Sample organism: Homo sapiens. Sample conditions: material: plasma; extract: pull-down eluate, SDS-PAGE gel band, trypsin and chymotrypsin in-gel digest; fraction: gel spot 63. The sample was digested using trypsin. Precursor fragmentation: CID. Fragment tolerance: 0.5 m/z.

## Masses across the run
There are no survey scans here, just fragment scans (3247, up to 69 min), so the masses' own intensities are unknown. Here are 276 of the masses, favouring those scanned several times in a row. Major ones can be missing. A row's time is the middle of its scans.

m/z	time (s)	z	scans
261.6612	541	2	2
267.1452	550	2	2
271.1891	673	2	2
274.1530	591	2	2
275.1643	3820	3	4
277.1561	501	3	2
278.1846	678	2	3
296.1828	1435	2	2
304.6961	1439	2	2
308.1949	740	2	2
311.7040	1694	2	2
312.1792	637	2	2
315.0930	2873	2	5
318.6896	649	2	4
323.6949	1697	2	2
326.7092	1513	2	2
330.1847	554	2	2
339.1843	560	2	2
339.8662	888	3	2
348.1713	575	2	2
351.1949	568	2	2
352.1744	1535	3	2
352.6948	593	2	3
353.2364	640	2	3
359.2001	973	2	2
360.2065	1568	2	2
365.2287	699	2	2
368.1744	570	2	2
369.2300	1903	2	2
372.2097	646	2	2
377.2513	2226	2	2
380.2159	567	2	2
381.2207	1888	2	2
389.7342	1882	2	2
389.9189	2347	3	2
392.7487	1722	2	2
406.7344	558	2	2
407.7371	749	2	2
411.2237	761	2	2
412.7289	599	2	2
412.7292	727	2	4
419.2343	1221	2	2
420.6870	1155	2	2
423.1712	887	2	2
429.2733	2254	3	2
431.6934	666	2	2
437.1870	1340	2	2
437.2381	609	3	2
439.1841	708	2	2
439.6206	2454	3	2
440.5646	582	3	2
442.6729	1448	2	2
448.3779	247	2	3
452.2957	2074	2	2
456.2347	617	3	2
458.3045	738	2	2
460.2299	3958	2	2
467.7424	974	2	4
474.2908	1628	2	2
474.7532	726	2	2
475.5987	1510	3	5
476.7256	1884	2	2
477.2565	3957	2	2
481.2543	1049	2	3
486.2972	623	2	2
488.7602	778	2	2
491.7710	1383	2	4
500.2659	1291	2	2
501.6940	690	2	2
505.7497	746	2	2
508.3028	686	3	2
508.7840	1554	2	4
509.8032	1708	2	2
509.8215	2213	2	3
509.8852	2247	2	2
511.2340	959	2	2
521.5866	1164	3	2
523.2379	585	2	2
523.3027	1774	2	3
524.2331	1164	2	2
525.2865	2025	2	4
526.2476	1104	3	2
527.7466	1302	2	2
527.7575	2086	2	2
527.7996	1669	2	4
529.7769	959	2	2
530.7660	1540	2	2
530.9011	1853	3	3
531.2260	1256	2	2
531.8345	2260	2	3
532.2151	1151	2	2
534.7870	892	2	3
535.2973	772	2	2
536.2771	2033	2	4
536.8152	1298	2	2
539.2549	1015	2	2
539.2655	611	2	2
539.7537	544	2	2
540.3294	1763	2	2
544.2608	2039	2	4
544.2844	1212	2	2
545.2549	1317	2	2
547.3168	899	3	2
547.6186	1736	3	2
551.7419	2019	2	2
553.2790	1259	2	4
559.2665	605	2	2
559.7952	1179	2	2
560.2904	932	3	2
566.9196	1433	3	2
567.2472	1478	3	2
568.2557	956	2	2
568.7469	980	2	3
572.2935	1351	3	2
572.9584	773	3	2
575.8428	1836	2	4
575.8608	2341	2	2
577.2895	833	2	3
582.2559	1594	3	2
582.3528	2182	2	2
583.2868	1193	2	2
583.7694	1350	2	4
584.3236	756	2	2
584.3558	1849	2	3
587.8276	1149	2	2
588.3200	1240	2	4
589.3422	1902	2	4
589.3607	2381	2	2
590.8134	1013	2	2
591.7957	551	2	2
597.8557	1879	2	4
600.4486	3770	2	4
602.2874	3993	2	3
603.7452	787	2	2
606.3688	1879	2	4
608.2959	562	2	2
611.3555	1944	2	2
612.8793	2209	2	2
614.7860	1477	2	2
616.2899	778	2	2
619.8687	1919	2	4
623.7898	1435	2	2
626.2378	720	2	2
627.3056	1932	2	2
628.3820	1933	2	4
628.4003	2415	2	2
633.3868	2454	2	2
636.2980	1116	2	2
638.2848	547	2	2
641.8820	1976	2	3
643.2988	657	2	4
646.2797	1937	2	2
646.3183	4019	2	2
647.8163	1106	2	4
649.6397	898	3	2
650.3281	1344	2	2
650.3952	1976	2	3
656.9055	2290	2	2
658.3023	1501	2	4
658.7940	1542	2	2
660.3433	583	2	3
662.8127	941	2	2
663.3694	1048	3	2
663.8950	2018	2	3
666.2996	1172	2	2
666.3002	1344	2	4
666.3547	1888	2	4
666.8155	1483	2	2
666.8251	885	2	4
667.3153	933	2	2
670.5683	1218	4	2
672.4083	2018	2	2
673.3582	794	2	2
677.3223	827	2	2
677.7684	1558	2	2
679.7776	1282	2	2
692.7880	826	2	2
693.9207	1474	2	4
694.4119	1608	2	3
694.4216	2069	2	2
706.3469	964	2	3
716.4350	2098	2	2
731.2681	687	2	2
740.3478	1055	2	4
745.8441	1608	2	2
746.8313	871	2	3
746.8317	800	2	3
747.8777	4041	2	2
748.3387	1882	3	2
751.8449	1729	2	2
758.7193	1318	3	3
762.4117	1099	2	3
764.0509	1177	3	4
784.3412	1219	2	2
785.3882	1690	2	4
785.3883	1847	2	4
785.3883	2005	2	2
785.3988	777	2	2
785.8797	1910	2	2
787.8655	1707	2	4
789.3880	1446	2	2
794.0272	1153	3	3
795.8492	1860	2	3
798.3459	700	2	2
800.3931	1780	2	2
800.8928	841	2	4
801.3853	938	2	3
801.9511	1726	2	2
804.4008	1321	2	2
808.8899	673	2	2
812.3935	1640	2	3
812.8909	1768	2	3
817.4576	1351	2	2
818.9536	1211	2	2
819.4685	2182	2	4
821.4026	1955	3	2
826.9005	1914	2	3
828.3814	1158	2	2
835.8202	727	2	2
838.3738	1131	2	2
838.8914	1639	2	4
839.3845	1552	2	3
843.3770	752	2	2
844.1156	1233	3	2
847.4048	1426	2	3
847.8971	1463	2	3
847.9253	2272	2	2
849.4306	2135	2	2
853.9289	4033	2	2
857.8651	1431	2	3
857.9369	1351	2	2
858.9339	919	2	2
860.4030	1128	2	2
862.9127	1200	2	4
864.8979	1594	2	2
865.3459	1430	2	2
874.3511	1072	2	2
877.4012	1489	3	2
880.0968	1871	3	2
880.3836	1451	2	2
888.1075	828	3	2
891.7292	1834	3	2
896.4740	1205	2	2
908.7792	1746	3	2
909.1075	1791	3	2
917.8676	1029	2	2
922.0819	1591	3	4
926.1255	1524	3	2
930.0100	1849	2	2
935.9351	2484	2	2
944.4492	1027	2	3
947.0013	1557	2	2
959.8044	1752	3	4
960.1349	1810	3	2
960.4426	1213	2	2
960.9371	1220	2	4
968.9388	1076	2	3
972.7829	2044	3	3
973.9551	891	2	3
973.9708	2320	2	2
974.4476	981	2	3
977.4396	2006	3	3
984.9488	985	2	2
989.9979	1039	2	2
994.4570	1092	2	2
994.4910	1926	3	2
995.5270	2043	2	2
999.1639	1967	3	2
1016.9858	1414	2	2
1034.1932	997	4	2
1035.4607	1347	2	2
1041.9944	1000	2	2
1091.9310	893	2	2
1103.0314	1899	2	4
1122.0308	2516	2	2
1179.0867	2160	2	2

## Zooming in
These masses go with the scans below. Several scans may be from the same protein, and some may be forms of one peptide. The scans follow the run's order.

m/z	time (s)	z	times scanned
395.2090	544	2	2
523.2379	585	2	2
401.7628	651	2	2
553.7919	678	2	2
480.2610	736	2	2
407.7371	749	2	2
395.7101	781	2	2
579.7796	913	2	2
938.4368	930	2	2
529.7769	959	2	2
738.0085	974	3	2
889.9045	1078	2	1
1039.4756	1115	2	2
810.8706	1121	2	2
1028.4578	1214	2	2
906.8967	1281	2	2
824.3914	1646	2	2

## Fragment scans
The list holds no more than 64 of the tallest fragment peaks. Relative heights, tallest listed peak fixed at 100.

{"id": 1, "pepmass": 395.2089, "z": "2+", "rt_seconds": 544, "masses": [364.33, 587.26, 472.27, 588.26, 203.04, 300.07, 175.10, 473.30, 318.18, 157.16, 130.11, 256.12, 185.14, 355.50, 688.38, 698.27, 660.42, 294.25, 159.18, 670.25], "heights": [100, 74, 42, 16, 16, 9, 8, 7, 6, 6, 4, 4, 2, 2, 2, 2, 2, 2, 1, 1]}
Peak assignments:
472.27 → y4
587.26 → y5
688.38 → y6
203.04 → b2
318.18 → b3
157.16 → y1-H2O
256.12 → y2-H2O
185.14 → b2-H2O
300.07 → b3-H2O
175.10 → y1 or a2
473.30 → y4 iso1
588.26 → y5 iso1
Peptide: TTDPTVR
Conf.: 0.99

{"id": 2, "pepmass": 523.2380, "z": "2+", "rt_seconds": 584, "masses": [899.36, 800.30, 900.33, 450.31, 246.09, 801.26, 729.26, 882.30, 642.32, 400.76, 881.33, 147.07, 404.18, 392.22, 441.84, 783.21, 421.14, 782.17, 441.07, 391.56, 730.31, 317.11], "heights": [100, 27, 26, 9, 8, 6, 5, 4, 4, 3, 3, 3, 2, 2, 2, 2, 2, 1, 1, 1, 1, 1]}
Peak assignments:
147.07 → y1
246.09 → y2
317.11 → y3
404.18 → y4
642.32 → b5
729.26 → b6
800.30 → b7
400.76 → b7^2+
899.36 → b8
450.31 → b8^2+
881.33 → b8-H2O
882.30 → b8-NH3
730.31 → b6 iso1
801.26 → b7 iso1
900.33 → b8 iso1
Peptide: HQDFNSAVQ
Conf.: 0.99

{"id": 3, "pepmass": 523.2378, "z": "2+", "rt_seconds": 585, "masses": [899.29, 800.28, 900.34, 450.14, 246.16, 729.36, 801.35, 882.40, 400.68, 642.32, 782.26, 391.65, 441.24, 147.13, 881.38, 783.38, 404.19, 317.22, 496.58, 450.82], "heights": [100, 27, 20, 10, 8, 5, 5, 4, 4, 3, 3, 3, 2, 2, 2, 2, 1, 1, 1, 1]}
The same precursor as scan 2 and at about the same time. Shared peaks include that scan's b6, b7, b7^2+, b8, b8^2+, y1, y2 and y3.
Peak assignments:
147.13 → y1
246.16 → y2
317.22 → y3
642.32 → b5
729.36 → b6
800.28 → b7
400.68 → b7^2+
899.29 → b8
450.14 → b8^2+
782.26 → b7-H2O
391.65 → b7-H2O^2+
881.38 → b8-H2O
882.40 → b8-NH3
801.35 → b7 iso1
900.34 → b8 iso1
Peptide: HQDFNSAVQ
Conf.: 0.99

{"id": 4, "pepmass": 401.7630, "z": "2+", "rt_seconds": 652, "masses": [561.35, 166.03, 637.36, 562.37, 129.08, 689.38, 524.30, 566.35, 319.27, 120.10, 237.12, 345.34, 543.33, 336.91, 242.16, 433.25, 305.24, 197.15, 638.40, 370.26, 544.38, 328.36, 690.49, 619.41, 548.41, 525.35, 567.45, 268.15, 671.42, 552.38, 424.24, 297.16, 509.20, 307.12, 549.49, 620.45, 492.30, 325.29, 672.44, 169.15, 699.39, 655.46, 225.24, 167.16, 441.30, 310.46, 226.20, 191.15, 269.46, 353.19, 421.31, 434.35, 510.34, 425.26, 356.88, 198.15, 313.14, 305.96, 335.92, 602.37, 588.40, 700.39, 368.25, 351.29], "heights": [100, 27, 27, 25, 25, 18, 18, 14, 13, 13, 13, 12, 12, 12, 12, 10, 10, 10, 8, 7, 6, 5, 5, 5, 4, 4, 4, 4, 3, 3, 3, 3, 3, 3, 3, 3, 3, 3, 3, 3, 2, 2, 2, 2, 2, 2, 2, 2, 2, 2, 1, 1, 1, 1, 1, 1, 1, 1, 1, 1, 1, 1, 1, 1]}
Peak assignments:
166.03 → y1
237.12 → y2
433.25 → y4
561.35 → y5
689.38 → y6
345.34 → y6^2+
242.16 → b2
370.26 → b3
566.35 → b5
637.36 → b6
543.33 → y5-H2O
671.42 → y6-H2O
548.41 → b5-H2O
619.41 → b6-H2O
120.10 → imm F
434.35 → y4 iso1
562.37 → y5 iso1
567.45 → b5 iso1
638.40 → b6 iso1
690.49 → y6 iso1
Peptide: LKKPVAF
Conf.: 0.99

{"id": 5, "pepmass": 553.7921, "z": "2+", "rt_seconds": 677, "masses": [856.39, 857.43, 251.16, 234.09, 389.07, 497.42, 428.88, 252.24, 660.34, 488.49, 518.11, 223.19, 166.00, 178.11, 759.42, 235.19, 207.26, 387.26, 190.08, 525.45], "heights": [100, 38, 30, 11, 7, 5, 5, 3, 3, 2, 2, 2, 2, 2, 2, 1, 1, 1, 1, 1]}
Peak assignments:
387.26 → y3
660.34 → y5
856.39 → y7
428.88 → y7^2+
497.42 → y8^2+
251.16 → b2
488.49 → y8-H2O^2+
234.09 → b2-NH3
223.19 → a2
857.43 → y7 iso1
Peptide: IHPVC(cam)LPDR
Conf.: 0.99

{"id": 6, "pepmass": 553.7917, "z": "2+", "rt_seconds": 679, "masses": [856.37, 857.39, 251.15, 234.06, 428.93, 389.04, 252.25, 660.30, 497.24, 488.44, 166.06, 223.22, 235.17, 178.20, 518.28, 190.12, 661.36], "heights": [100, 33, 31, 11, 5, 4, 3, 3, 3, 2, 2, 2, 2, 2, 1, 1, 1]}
Same precursor as scan 5 and at about the same time. The peaks in common include scan 5's b2, y5, y7, y7^2+ and y8^2+.
Peak assignments:
660.30 → y5
856.37 → y7
428.93 → y7^2+
497.24 → y8^2+
251.15 → b2
488.44 → y8-H2O^2+
234.06 → b2-NH3
223.22 → a2
661.36 → y5 iso1
857.39 → y7 iso1
Peptide: IHPVC(cam)LPDR
Conf.: 0.80

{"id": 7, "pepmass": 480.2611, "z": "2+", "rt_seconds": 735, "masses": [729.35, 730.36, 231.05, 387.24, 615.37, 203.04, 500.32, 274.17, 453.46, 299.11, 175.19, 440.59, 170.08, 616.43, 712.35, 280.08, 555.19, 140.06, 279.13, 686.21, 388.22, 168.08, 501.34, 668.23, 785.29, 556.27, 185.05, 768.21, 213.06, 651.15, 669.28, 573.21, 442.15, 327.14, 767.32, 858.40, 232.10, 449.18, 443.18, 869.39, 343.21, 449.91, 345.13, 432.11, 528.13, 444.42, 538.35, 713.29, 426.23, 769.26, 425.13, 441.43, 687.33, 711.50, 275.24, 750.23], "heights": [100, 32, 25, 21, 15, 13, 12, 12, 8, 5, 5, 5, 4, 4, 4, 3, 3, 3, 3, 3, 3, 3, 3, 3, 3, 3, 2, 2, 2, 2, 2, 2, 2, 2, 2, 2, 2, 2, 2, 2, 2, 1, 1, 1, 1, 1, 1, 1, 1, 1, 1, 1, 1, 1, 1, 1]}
Peak assignments:
175.19 → y1
274.17 → y2
387.24 → y3
500.32 → y4
615.37 → y5
729.35 → y6
231.05 → b2
573.21 → b5
686.21 → b6
785.29 → b7
712.35 → y6-NH3
213.06 → b2-H2O
442.15 → b4-H2O
555.19 → b5-H2O
668.23 → b6-H2O
203.04 → a2
388.22 → y3 iso1
501.34 → y4 iso1
616.43 → y5 iso1
687.33 → b6 iso1
713.29 → y6-NH3 iso1
730.36 → y6 iso1
Peptide: TENDLLVR
Conf.: 0.99

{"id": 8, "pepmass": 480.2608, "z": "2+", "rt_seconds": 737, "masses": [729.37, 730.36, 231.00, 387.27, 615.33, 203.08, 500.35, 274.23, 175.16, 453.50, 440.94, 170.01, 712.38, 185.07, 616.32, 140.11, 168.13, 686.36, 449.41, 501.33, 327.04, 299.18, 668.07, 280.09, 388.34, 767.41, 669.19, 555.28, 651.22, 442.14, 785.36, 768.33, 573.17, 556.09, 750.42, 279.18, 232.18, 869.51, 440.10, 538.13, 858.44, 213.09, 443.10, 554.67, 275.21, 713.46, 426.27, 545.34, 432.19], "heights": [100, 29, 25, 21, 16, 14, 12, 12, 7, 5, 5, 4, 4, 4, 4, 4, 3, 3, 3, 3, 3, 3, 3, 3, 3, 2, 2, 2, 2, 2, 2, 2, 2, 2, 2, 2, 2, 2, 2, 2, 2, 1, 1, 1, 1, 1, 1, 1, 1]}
The same precursor as scan 7 and at about the same time. Recurring here: that scan's b6, b7, y1, y2, y3, y4, y5 and y6.
Peak assignments:
175.16 → y1
274.23 → y2
387.27 → y3
500.35 → y4
615.33 → y5
729.37 → y6
231.00 → b2
686.36 → b6
785.36 → b7
712.38 → y6-NH3
327.04 → b3-H2O
555.28 → b5-H2O
767.41 → b7-H2O
203.08 → a2
388.34 → y3 iso1
501.33 → y4 iso1
616.32 → y5 iso1
713.46 → y6-NH3 iso1
730.36 → y6 iso1
Peptide: TENDLLVR
Conf.: 0.99

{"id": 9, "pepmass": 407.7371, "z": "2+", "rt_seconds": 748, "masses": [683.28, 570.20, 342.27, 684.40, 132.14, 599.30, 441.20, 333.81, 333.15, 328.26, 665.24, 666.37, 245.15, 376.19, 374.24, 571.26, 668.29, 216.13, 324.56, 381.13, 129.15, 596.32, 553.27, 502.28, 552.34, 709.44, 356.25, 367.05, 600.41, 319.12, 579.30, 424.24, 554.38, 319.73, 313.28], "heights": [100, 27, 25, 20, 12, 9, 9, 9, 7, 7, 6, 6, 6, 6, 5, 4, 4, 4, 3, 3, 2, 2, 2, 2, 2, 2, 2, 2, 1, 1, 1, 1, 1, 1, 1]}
Peak assignments:
132.14 → y1
245.15 → y2
374.24 → y3
599.30 → y5
216.13 → b2
441.20 → b4
570.20 → b5
683.28 → b6
342.27 → b6^2+
668.29 → y6-H2O
553.27 → b5-NH3
665.24 → b6-H2O
571.26 → b5 iso1
600.41 → y5 iso1
684.40 → b6 iso1
Peptide: KSPQELL
Conf.: 0.99

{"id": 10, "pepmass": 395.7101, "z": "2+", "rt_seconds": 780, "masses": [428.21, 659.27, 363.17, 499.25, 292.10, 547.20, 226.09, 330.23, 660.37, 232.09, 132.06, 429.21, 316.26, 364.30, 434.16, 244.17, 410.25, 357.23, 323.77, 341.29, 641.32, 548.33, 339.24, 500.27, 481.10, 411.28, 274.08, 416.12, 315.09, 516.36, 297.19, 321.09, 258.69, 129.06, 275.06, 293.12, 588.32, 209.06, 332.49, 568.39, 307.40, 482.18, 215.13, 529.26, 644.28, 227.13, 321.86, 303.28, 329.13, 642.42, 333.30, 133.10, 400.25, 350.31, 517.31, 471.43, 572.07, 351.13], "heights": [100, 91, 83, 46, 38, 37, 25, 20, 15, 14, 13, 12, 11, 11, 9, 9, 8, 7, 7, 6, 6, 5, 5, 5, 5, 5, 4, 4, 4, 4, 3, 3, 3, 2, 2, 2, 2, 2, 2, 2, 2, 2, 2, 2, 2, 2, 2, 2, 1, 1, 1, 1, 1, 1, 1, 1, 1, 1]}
Peak assignments:
132.06 → y1
292.10 → y2
363.17 → y3
434.16 → y4
547.20 → y5
244.17 → b2
357.23 → b3
428.21 → b4
499.25 → b5
659.27 → b6
330.23 → b6^2+
274.08 → y2-H2O
416.12 → y4-H2O
226.09 → b2-H2O
339.24 → b3-H2O
410.25 → b4-H2O
641.32 → b6-H2O
364.30 → y3 iso1
429.21 → b4 iso1
500.27 → b5 iso1
548.33 → y5 iso1
642.42 → b6-H2O iso1
660.37 → b6 iso1
Peptide: DKLAAC(cam)L
Conf.: 0.99

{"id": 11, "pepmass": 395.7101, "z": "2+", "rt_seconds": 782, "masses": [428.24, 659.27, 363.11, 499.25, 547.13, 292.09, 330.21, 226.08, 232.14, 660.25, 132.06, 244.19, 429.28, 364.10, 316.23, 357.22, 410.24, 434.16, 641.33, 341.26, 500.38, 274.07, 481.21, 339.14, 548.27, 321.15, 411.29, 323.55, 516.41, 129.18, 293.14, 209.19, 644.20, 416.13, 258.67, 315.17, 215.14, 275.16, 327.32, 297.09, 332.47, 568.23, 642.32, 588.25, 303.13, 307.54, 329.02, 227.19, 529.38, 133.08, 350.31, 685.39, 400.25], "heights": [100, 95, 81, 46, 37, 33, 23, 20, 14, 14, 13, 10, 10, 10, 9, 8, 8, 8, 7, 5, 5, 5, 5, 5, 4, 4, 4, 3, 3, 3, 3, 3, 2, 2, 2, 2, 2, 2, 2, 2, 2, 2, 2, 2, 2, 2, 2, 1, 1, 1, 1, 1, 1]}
Same precursor as scan 10 and at about the same time. Recurring here: scan 10's b5, b6, b6^2+, y1, y2, y3, y4 and y5.
Peak assignments:
132.06 → y1
292.09 → y2
363.11 → y3
434.16 → y4
547.13 → y5
244.19 → b2
357.22 → b3
428.24 → b4
499.25 → b5
659.27 → b6
330.21 → b6^2+
274.07 → y2-H2O
416.13 → y4-H2O
226.08 → b2-H2O
339.14 → b3-H2O
410.24 → b4-H2O
481.21 → b5-H2O
641.33 → b6-H2O
364.10 → y3 iso1
429.28 → b4 iso1
500.38 → b5 iso1
548.27 → y5 iso1
660.25 → b6 iso1
Peptide: DKLAAC(cam)L
Conf.: 0.99

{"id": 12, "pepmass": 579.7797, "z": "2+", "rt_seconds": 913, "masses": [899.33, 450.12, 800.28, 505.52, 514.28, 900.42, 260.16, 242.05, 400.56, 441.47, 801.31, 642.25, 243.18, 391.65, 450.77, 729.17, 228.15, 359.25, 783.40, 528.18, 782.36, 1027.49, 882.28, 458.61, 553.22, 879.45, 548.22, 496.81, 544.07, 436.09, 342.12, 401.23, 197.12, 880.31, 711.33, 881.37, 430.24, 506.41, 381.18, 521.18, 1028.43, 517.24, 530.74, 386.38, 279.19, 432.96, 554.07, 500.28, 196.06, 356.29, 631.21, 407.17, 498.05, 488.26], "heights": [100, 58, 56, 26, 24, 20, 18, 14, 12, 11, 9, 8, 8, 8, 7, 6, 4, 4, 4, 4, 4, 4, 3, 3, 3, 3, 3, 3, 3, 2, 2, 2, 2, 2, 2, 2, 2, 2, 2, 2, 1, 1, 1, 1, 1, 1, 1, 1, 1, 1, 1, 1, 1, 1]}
Against scan 2, this peptide measures about 113.08 Da heavier. The peaks in common include that scan's b5, b6, b7, b7^2+, b8 and b8^2+. Moved by the same mass: scan 2's y1 to 260.16 (y2 here), y2 to 359.25 (y3 here), y3 to 430.24 (y4 here).
Peak assignments:
260.16 → y2
359.25 → y3
430.24 → y4
528.18 → b4
642.25 → b5
729.17 → b6
800.28 → b7
400.56 → b7^2+
899.33 → b8
450.12 → b8^2+
1027.49 → b9
514.28 → b9^2+
242.05 → y2-H2O
342.12 → y3-NH3
782.36 → b7-H2O
783.40 → b7-NH3
882.28 → b8-NH3
801.31 → b7 iso1
900.42 → b8 iso1
1028.43 → b9 iso1
Peptide: HQDFNSAVQL
Conf.: 0.99

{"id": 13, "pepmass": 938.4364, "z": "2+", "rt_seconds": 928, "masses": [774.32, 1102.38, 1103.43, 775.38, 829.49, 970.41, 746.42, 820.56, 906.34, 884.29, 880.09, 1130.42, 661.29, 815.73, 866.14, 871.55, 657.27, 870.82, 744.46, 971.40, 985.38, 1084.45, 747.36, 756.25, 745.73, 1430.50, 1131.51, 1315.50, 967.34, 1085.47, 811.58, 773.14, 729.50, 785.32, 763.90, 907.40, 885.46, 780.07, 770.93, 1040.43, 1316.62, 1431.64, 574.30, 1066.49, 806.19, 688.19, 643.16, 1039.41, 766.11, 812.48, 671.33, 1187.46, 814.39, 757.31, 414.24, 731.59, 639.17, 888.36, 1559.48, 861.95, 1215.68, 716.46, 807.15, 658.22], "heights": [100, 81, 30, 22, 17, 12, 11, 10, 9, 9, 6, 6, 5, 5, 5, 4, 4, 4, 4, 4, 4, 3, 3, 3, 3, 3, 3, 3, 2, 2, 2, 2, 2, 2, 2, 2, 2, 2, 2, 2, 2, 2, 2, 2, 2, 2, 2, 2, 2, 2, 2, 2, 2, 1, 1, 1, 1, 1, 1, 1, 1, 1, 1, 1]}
Peak assignments:
746.42 → y7
906.34 → y8
1102.38 → y10
661.29 → b5
774.32 → b6
871.55 → b7
970.41 → b8
1130.42 → b9
1315.50 → b11
1430.50 → b12
829.49 → b14^2+
1084.45 → y10-H2O
756.25 → b6-H2O
820.56 → b14-H2O^2+
747.36 → y7 iso1
775.38 → b6 iso1
907.40 → y8 iso1
971.40 → b8 iso1
1103.43 → y10 iso1
1131.51 → b9 iso1
1316.62 → b11 iso1
1431.64 → b12 iso1
Peptide: RQEC(cam)SIPVC(cam)GQDQVTV
Conf.: 0.99

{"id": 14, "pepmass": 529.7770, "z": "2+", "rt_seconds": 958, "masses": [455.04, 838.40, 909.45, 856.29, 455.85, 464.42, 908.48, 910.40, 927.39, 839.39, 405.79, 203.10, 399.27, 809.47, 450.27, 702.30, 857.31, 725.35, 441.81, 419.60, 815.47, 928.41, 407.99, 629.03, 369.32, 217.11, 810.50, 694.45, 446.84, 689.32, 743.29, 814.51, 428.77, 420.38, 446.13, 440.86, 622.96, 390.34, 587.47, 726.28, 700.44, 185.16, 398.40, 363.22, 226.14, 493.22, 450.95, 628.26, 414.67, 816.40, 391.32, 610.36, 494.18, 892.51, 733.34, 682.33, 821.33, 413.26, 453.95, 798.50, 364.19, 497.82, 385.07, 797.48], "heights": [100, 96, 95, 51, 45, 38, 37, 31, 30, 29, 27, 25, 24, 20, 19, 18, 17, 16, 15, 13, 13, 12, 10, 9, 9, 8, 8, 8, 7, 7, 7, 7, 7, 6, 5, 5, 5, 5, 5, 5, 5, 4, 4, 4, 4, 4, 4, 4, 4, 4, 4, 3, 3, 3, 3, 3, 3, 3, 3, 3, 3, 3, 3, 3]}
Peak assignments:
203.10 → y2
702.30 → y6
815.47 → y7
628.26 → b5
743.29 → b6
856.29 → b7
927.39 → b8
464.42 → b8^2+
185.16 → y2-H2O
413.26 → y4-H2O
797.48 → y7-H2O
399.27 → y7-H2O^2+
226.14 → b2-H2O
725.35 → b6-H2O
838.40 → b7-H2O
909.45 → b8-H2O
816.40 → y7 iso1
839.39 → b7-H2O iso1
857.31 → b7 iso1
910.40 → b8-H2O iso1
928.41 → b8 iso1
Peptide: ENLDRDIAL
Conf.: 0.99

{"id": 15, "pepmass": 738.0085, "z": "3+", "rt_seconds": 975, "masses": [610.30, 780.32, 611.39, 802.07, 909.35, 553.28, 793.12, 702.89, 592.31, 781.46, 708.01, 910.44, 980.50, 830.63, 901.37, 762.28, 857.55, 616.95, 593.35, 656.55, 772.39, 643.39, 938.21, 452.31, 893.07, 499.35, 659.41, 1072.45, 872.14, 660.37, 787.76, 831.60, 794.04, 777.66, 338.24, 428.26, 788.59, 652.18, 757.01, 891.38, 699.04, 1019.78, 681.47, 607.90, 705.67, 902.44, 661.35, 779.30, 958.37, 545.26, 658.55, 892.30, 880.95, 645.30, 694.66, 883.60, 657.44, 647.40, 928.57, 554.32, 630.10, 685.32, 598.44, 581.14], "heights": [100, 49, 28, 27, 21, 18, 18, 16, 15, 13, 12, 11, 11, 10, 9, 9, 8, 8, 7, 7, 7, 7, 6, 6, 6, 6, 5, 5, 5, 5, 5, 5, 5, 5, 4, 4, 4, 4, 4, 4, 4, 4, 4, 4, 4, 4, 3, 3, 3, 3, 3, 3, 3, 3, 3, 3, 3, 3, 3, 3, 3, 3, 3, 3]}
Relative to scan 10, the neutral mass is about 1421.60 Da heavier. Shared peaks include scan 10's b4, b5 and b6.
Peak assignments:
338.24 → y2
452.31 → y3
553.28 → y4
610.30 → y5
780.32 → y7
909.35 → y8
980.50 → y9
857.55 → y15^2+
893.07 → y16^2+
928.57 → y17^2+
428.26 → b4
499.35 → b5
659.41 → b6
772.39 → b7
901.37 → b8
958.37 → b9
1072.45 → b10
802.07 → b15^2+
830.63 → b16^2+
880.95 → b17^2+
592.31 → y5-H2O
891.38 → y8-H2O
708.01 → b13-H2O^2+
793.12 → b15-H2O^2+
554.32 → y4 iso1
611.39 → y5 iso1
781.46 → y7 iso1
902.44 → b8 iso1
910.44 → y8 iso1
Peptide: DKLAAC(cam)LEGNC(cam)AEGLGTNYR
Conf.: 0.99

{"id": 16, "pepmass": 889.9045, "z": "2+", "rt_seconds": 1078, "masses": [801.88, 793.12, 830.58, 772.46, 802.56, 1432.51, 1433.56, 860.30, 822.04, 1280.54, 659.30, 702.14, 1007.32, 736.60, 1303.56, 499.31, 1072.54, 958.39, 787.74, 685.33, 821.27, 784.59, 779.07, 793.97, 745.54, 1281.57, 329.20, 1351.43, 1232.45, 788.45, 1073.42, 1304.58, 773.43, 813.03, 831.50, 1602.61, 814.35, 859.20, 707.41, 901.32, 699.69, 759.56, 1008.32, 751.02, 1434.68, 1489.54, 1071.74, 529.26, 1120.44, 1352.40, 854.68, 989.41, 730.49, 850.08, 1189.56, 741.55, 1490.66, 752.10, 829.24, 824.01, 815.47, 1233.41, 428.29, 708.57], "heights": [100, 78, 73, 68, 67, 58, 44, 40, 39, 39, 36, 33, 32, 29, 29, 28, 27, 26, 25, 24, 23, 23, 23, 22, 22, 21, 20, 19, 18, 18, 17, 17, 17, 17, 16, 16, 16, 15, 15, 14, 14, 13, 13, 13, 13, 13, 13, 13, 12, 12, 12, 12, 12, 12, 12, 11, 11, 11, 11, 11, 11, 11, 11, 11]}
Against scan 15, the neutral mass is about 433.21 Da lighter. The peaks in common include that scan's b5, b6, b7, b8, b9, b10, b15^2+ and b16^2+.
Peak assignments:
707.41 → y7
821.27 → y8
1007.32 → y10
1120.44 → y11
1280.54 → y12
1351.43 → y13
428.29 → b4
499.31 → b5
659.30 → b6
772.46 → b7
901.32 → b8
958.39 → b9
1072.54 → b10
1232.45 → b11
1303.56 → b12
1432.51 → b13
1489.54 → b14
745.54 → b14^2+
1602.61 → b15
801.88 → b15^2+
830.58 → b16^2+
529.26 → y6-H2O
989.41 → y10-H2O
329.20 → a3 or y4-H2O
773.43 → b7 iso1
1008.32 → y10 iso1
1073.42 → b10 iso1
1233.41 → b11 iso1
1281.57 → y12 iso1
1304.58 → b12 iso1
1352.40 → y13 iso1
1433.56 → b13 iso1
1490.66 → b14 iso1
Peptide: DKLAAC(cam)LEGNC(cam)AEGLGT
Conf.: 0.99

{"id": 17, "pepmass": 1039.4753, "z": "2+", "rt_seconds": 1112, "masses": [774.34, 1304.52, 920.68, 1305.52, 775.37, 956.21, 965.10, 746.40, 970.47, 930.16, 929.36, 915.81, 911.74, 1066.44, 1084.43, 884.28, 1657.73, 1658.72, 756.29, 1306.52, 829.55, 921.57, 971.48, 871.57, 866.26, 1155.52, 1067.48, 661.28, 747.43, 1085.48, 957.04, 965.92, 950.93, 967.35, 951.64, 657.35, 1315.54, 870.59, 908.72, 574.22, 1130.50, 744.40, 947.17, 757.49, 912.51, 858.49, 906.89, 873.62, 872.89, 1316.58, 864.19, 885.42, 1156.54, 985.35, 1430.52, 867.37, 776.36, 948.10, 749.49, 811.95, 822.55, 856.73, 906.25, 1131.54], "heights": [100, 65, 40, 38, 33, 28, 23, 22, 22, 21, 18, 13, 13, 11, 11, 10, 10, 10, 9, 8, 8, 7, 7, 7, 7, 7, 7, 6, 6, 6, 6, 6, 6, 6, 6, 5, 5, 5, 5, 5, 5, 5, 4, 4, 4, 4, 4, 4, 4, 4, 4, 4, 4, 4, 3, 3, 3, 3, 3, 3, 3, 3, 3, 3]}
Relative to scan 13, the neutral mass is about 202.08 Da heavier. The peaks in common include that scan's b5, b6, b8, b9, b11 and b12. Moved by the same mass: that scan's y10 to 1304.52 (y12 here).
Peak assignments:
1304.52 → y12
574.22 → b4
661.28 → b5
774.34 → b6
970.47 → b8
1130.50 → b9
1315.54 → b11
1430.52 → b12
1657.73 → b14
929.36 → b16^2+
965.10 → b17^2+
756.29 → b6-H2O
746.40 → a6
757.49 → b6-H2O iso1
775.37 → b6 iso1
971.48 → b8 iso1
1131.54 → b9 iso1
1305.52 → y12 iso1
1316.58 → b11 iso1
1658.72 → b14 iso1
Peptide: RQEC(cam)SIPVC(cam)GQDQVTVAM
Conf.: 0.99

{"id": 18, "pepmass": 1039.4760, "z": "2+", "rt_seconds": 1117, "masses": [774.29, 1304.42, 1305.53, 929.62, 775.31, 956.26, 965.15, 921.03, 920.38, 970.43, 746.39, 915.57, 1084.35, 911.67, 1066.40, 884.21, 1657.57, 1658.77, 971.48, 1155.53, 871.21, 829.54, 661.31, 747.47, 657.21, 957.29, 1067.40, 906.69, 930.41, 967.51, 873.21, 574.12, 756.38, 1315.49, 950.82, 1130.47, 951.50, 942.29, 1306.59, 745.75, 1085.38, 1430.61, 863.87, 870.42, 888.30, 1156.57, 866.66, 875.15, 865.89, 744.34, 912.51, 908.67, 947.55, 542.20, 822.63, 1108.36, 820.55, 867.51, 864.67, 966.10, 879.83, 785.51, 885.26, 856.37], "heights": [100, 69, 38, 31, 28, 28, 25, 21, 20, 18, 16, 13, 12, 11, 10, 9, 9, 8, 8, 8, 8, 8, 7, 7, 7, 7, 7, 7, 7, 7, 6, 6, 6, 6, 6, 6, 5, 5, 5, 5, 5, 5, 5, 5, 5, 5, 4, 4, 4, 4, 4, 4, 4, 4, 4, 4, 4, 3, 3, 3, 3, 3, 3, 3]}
The same precursor as scan 17 and at about the same time. Recurring here: that scan's b8, b9, b11, b12, b14, b16^2+, b17^2+ and y12.
Peak assignments:
1108.36 → y10
1304.42 → y12
574.12 → b4
661.31 → b5
774.29 → b6
871.21 → b7
970.43 → b8
1130.47 → b9
1315.49 → b11
1430.61 → b12
1657.57 → b14
929.62 → b16^2+
965.15 → b17^2+
756.38 → b6-H2O
920.38 → b16-H2O^2+
942.29 → a8
746.39 → a6 or y7-NH3
775.31 → b6 iso1
971.48 → b8 iso1
1305.53 → y12 iso1
1658.77 → b14 iso1
Peptide: RQEC(cam)SIPVC(cam)GQDQVTVAM
Conf.: 0.99

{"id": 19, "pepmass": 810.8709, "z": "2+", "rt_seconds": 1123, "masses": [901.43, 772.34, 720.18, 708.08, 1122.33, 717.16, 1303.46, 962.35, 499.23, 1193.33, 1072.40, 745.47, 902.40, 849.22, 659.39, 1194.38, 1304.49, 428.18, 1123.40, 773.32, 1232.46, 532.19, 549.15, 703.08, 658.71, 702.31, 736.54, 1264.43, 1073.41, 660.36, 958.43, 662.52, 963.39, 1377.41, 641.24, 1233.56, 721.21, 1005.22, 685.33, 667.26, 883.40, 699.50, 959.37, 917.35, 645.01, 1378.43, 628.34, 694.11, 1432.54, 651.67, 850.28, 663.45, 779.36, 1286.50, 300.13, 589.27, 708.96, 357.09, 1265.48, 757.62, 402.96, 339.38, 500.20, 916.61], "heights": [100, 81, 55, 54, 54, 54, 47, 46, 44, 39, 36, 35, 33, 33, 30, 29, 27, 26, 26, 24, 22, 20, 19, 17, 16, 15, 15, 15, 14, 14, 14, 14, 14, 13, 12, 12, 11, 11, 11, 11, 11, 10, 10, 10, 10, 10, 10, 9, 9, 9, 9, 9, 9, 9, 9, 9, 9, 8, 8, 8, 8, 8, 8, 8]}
Compared with scan 16, this peptide measures about 158.07 Da lighter. Recurring here: scan 16's b7, b8, b9, b10, b11, b12, b13 and b14^2+. Moved by the same mass: that scan's y7 to 549.15 (y5 here), y10 to 849.22 (y8 here), y11 to 962.35 (y9 here), y12 to 1122.33 (y10 here), y13 to 1193.33 (y11 here).
Peak assignments:
549.15 → y5
720.18 → y7
849.22 → y8
962.35 → y9
1122.33 → y10
1193.33 → y11
1264.43 → y12
1377.41 → y13
357.09 → b3
428.18 → b4
499.23 → b5
772.34 → b7
901.43 → b8
958.43 → b9
1072.40 → b10
1232.46 → b11
1303.46 → b12
1432.54 → b13
745.47 → b14^2+
300.13 → y3-H2O
641.24 → b6-H2O
883.40 → b8-H2O
1286.50 → b12-NH3
500.20 → b5 iso1
721.21 → y7 iso1
773.32 → b7 iso1
850.28 → y8 iso1
902.40 → b8 iso1
959.37 → b9 iso1
963.39 → y9 iso1
1073.41 → b10 iso1
1123.40 → y10 iso1
1194.38 → y11 iso1
1233.56 → b11 iso1
1265.48 → y12 iso1
1304.49 → b12 iso1
1378.43 → y13 iso1
Peptide: DKLAAC(cam)LEGNC(cam)AEGL
Conf.: 0.99

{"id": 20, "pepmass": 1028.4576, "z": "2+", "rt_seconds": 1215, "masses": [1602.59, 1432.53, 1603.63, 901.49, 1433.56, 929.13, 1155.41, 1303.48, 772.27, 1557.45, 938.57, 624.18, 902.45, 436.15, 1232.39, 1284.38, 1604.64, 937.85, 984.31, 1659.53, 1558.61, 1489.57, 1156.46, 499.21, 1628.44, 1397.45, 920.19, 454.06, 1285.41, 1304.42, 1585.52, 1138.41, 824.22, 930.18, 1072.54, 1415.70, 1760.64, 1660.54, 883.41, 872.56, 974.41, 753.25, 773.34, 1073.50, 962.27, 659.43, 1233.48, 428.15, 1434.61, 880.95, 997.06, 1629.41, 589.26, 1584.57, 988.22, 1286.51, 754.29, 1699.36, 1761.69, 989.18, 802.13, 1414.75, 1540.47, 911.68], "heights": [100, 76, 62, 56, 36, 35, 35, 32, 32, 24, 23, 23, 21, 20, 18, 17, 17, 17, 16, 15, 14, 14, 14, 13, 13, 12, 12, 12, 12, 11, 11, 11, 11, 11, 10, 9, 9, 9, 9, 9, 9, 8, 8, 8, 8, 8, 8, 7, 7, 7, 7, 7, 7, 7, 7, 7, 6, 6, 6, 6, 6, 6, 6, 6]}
Relative to scan 15, this peptide measures about 156.10 Da lighter. Shared peaks include scan 15's b4, b5, b7, b8, b10 and b17^2+. Shifted by that mass: scan 15's y5 to 454.06 (y4 here), y7 to 624.18 (y6 here), y8 to 753.25 (y7 here), y9 to 824.22 (y8 here).
Peak assignments:
454.06 → y4
624.18 → y6
753.25 → y7
824.22 → y8
984.31 → y9
1155.41 → y11
1284.38 → y12
1397.45 → y13
1557.45 → y14
1628.44 → y15
428.15 → b4
499.21 → b5
772.27 → b7
901.49 → b8
1072.54 → b10
1232.39 → b11
1303.48 → b12
1432.53 → b13
1489.57 → b14
1602.59 → b15
1659.53 → b16
1760.64 → b17
880.95 → b17^2+
937.85 → b18^2+
436.15 → y4-H2O
1138.41 → y11-NH3
1540.47 → y14-NH3
883.41 → b8-H2O
1584.57 → b15-H2O
1585.52 → b15-NH3
773.34 → b7 iso1
902.45 → b8 iso1
1073.50 → b10 iso1
1156.46 → y11 iso1
1233.48 → b11 iso1
1304.42 → b12 iso1
1433.56 → b13 iso1
1558.61 → y14 iso1
1603.63 → b15 iso1
1629.41 → y15 iso1
1660.54 → b16 iso1
1761.69 → b17 iso1
Peptide: DKLAAC(cam)LEGNC(cam)AEGLGTNY
Conf.: 0.99

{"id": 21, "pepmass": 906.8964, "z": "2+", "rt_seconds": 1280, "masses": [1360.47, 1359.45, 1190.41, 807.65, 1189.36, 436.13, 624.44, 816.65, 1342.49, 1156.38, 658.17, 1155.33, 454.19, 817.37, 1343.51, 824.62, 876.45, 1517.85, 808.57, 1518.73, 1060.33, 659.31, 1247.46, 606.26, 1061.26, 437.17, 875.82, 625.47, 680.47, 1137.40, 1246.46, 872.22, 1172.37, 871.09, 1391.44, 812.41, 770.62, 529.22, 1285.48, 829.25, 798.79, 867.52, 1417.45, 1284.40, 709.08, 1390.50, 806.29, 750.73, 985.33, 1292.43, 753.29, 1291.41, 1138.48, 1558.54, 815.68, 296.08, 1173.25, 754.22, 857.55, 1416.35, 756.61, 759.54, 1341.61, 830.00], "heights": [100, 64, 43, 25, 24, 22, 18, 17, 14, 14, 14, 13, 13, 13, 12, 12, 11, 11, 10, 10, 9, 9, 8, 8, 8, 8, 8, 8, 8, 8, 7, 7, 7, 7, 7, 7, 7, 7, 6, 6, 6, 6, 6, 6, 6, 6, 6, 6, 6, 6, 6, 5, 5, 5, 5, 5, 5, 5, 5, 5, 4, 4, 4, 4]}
Against scan 20, this peptide measures about 243.12 Da lighter. Shared peaks include scan 20's y4, y7, y11 and y12. Shifted by that mass: scan 20's b7 to 529.22 (b5 here), b8 to 658.17 (b6 here), b10 to 829.25 (b8 here), b12 to 1060.33 (b10 here), b13 to 1189.36 (b11 here).
Peak assignments:
296.08 → y2
454.19 → y4
753.29 → y7
1155.33 → y11
1284.40 → y12
529.22 → b5
658.17 → b6
829.25 → b8
1060.33 → b10
1189.36 → b11
1246.46 → b12
1359.45 → b13
436.13 → y4-H2O
606.26 → y6-H2O
806.29 → y8-H2O
1137.40 → y11-H2O
1172.37 → b11-NH3
1341.61 → b13-H2O
1342.49 → b13-NH3
437.17 → y4-H2O iso1
1138.48 → y11-H2O iso1
1173.25 → b11-NH3 iso1
1343.51 → b13-NH3 iso1
Peptide: LAAC(cam)LEGNC(cam)AEGLGTNY
Conf.: 0.99

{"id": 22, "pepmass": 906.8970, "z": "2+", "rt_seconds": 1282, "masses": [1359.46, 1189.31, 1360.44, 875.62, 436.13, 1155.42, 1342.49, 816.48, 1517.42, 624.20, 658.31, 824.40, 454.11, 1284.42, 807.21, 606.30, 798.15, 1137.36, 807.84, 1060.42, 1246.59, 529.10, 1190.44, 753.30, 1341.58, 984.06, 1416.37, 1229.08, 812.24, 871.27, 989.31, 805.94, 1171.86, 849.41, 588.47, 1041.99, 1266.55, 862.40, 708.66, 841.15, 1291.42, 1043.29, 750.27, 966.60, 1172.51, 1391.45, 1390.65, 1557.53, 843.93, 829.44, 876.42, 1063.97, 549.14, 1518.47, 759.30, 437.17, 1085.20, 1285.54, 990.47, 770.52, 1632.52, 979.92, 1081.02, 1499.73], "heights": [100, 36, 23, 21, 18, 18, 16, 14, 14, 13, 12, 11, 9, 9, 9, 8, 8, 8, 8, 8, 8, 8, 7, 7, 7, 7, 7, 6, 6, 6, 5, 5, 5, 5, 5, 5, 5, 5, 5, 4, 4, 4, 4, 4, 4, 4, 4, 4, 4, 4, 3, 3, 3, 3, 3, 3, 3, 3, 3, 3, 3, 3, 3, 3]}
Same precursor as scan 21 and at about the same time. Recurring here: scan 21's b10, b11, b12, b13, y4, y7, y11 and y12.
Peak assignments:
454.11 → y4
624.20 → y6
753.30 → y7
824.40 → y8
1155.42 → y11
1284.42 → y12
1557.53 → y14
529.10 → b5
658.31 → b6
829.44 → b8
989.31 → b9
1060.42 → b10
1189.31 → b11
1246.59 → b12
1359.46 → b13
1416.37 → b14
1517.42 → b15
436.13 → y4-H2O
549.14 → y5-H2O
606.30 → y6-H2O
807.21 → y8-NH3
1137.36 → y11-H2O
1266.55 → y12-H2O
812.24 → b8-NH3
1043.29 → b10-NH3
1172.51 → b11-NH3
1341.58 → b13-H2O
1342.49 → b13-NH3
1499.73 → b15-H2O
990.47 → b9 iso1
1190.44 → b11 iso1
1285.54 → y12 iso1
1360.44 → b13 iso1
1518.47 → b15 iso1
Peptide: LAAC(cam)LEGNC(cam)AEGLGTNY
Conf.: 0.99

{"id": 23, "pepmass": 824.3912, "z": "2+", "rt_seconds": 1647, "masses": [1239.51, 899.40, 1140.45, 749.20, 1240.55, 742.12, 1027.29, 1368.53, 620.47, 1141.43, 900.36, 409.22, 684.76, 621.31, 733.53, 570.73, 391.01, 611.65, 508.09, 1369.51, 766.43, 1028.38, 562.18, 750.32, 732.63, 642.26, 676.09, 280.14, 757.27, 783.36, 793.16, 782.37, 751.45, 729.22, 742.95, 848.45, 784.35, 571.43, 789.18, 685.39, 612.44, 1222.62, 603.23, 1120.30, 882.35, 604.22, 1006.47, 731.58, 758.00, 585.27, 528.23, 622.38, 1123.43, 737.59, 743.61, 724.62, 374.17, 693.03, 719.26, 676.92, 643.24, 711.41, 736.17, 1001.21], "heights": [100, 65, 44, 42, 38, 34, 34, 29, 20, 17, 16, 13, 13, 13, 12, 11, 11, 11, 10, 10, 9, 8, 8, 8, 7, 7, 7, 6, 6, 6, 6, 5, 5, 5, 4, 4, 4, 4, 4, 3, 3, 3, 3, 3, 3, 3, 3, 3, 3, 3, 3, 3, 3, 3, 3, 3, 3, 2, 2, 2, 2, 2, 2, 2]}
Compared with scan 12, this peptide measures about 489.22 Da heavier. The peaks in common include that scan's b4, b5, b6, b8 and b9. Shifted by that mass: that scan's y2 to 749.20 (y6 here), y3 to 848.45 (y7 here).
Peak assignments:
280.14 → y2
409.22 → y3
508.09 → y4
749.20 → y6
848.45 → y7
1006.47 → y9
528.23 → b4
642.26 → b5
729.22 → b6
899.40 → b8
1027.29 → b9
1140.45 → b10
570.73 → b10^2+
1239.51 → b11
620.47 → b11^2+
1368.53 → b12
684.76 → b12^2+
742.12 → b13^2+
391.01 → y3-H2O
603.23 → y5-H2O
782.37 → b7-H2O
783.36 → b7-NH3
882.35 → b8-NH3
1123.43 → b10-NH3
1222.62 → b11-NH3
643.24 → b5 iso1
750.32 → y6 iso1
784.35 → b7-NH3 iso1
900.36 → b8 iso1
1028.38 → b9 iso1
1141.43 → b10 iso1
1240.55 → b11 iso1
1369.51 → b12 iso1
Peptide: HQDFNSAVQLVENF
Conf.: 0.99

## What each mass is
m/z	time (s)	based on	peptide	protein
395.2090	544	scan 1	TTDPTVR	F2
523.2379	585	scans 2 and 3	HQDFNSAVQ	F2
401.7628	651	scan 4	LKKPVAF	F2
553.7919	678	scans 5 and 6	IHPVC(cam)LPDR	F2
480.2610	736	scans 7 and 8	TENDLLVR	F2
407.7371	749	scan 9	KSPQELL	F2
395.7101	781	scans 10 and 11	DKLAAC(cam)L	F2
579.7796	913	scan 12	HQDFNSAVQL	F2
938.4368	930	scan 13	RQEC(cam)SIPVC(cam)GQDQVTV	F2
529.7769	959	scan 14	ENLDRDIAL	F2
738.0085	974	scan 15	DKLAAC(cam)LEGNC(cam)AEGLGTNYR	F2
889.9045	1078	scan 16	DKLAAC(cam)LEGNC(cam)AEGLGT	F2
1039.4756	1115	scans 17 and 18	RQEC(cam)SIPVC(cam)GQDQVTVAM	F2
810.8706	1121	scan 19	DKLAAC(cam)LEGNC(cam)AEGL	F2
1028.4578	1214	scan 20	DKLAAC(cam)LEGNC(cam)AEGLGTNY	F2
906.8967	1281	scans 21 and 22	LAAC(cam)LEGNC(cam)AEGLGTNY	F2
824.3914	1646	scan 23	HQDFNSAVQLVENF	F2

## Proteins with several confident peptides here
- Scans 1, 2, 3, 4, 5, 7, 8, 9, 10, 11, 12, 13, 14, 15, 16, 17, 18, 19, 20, 21, 22 and 23: 17 peptides of Prothrombin (F2, P00734). These scans cover residues 98-117, 171-195, 248-261, 384-390, 418-425, 457-465, 468-474 and 478-486 of its 622 residues. Scan 6 may belong here too.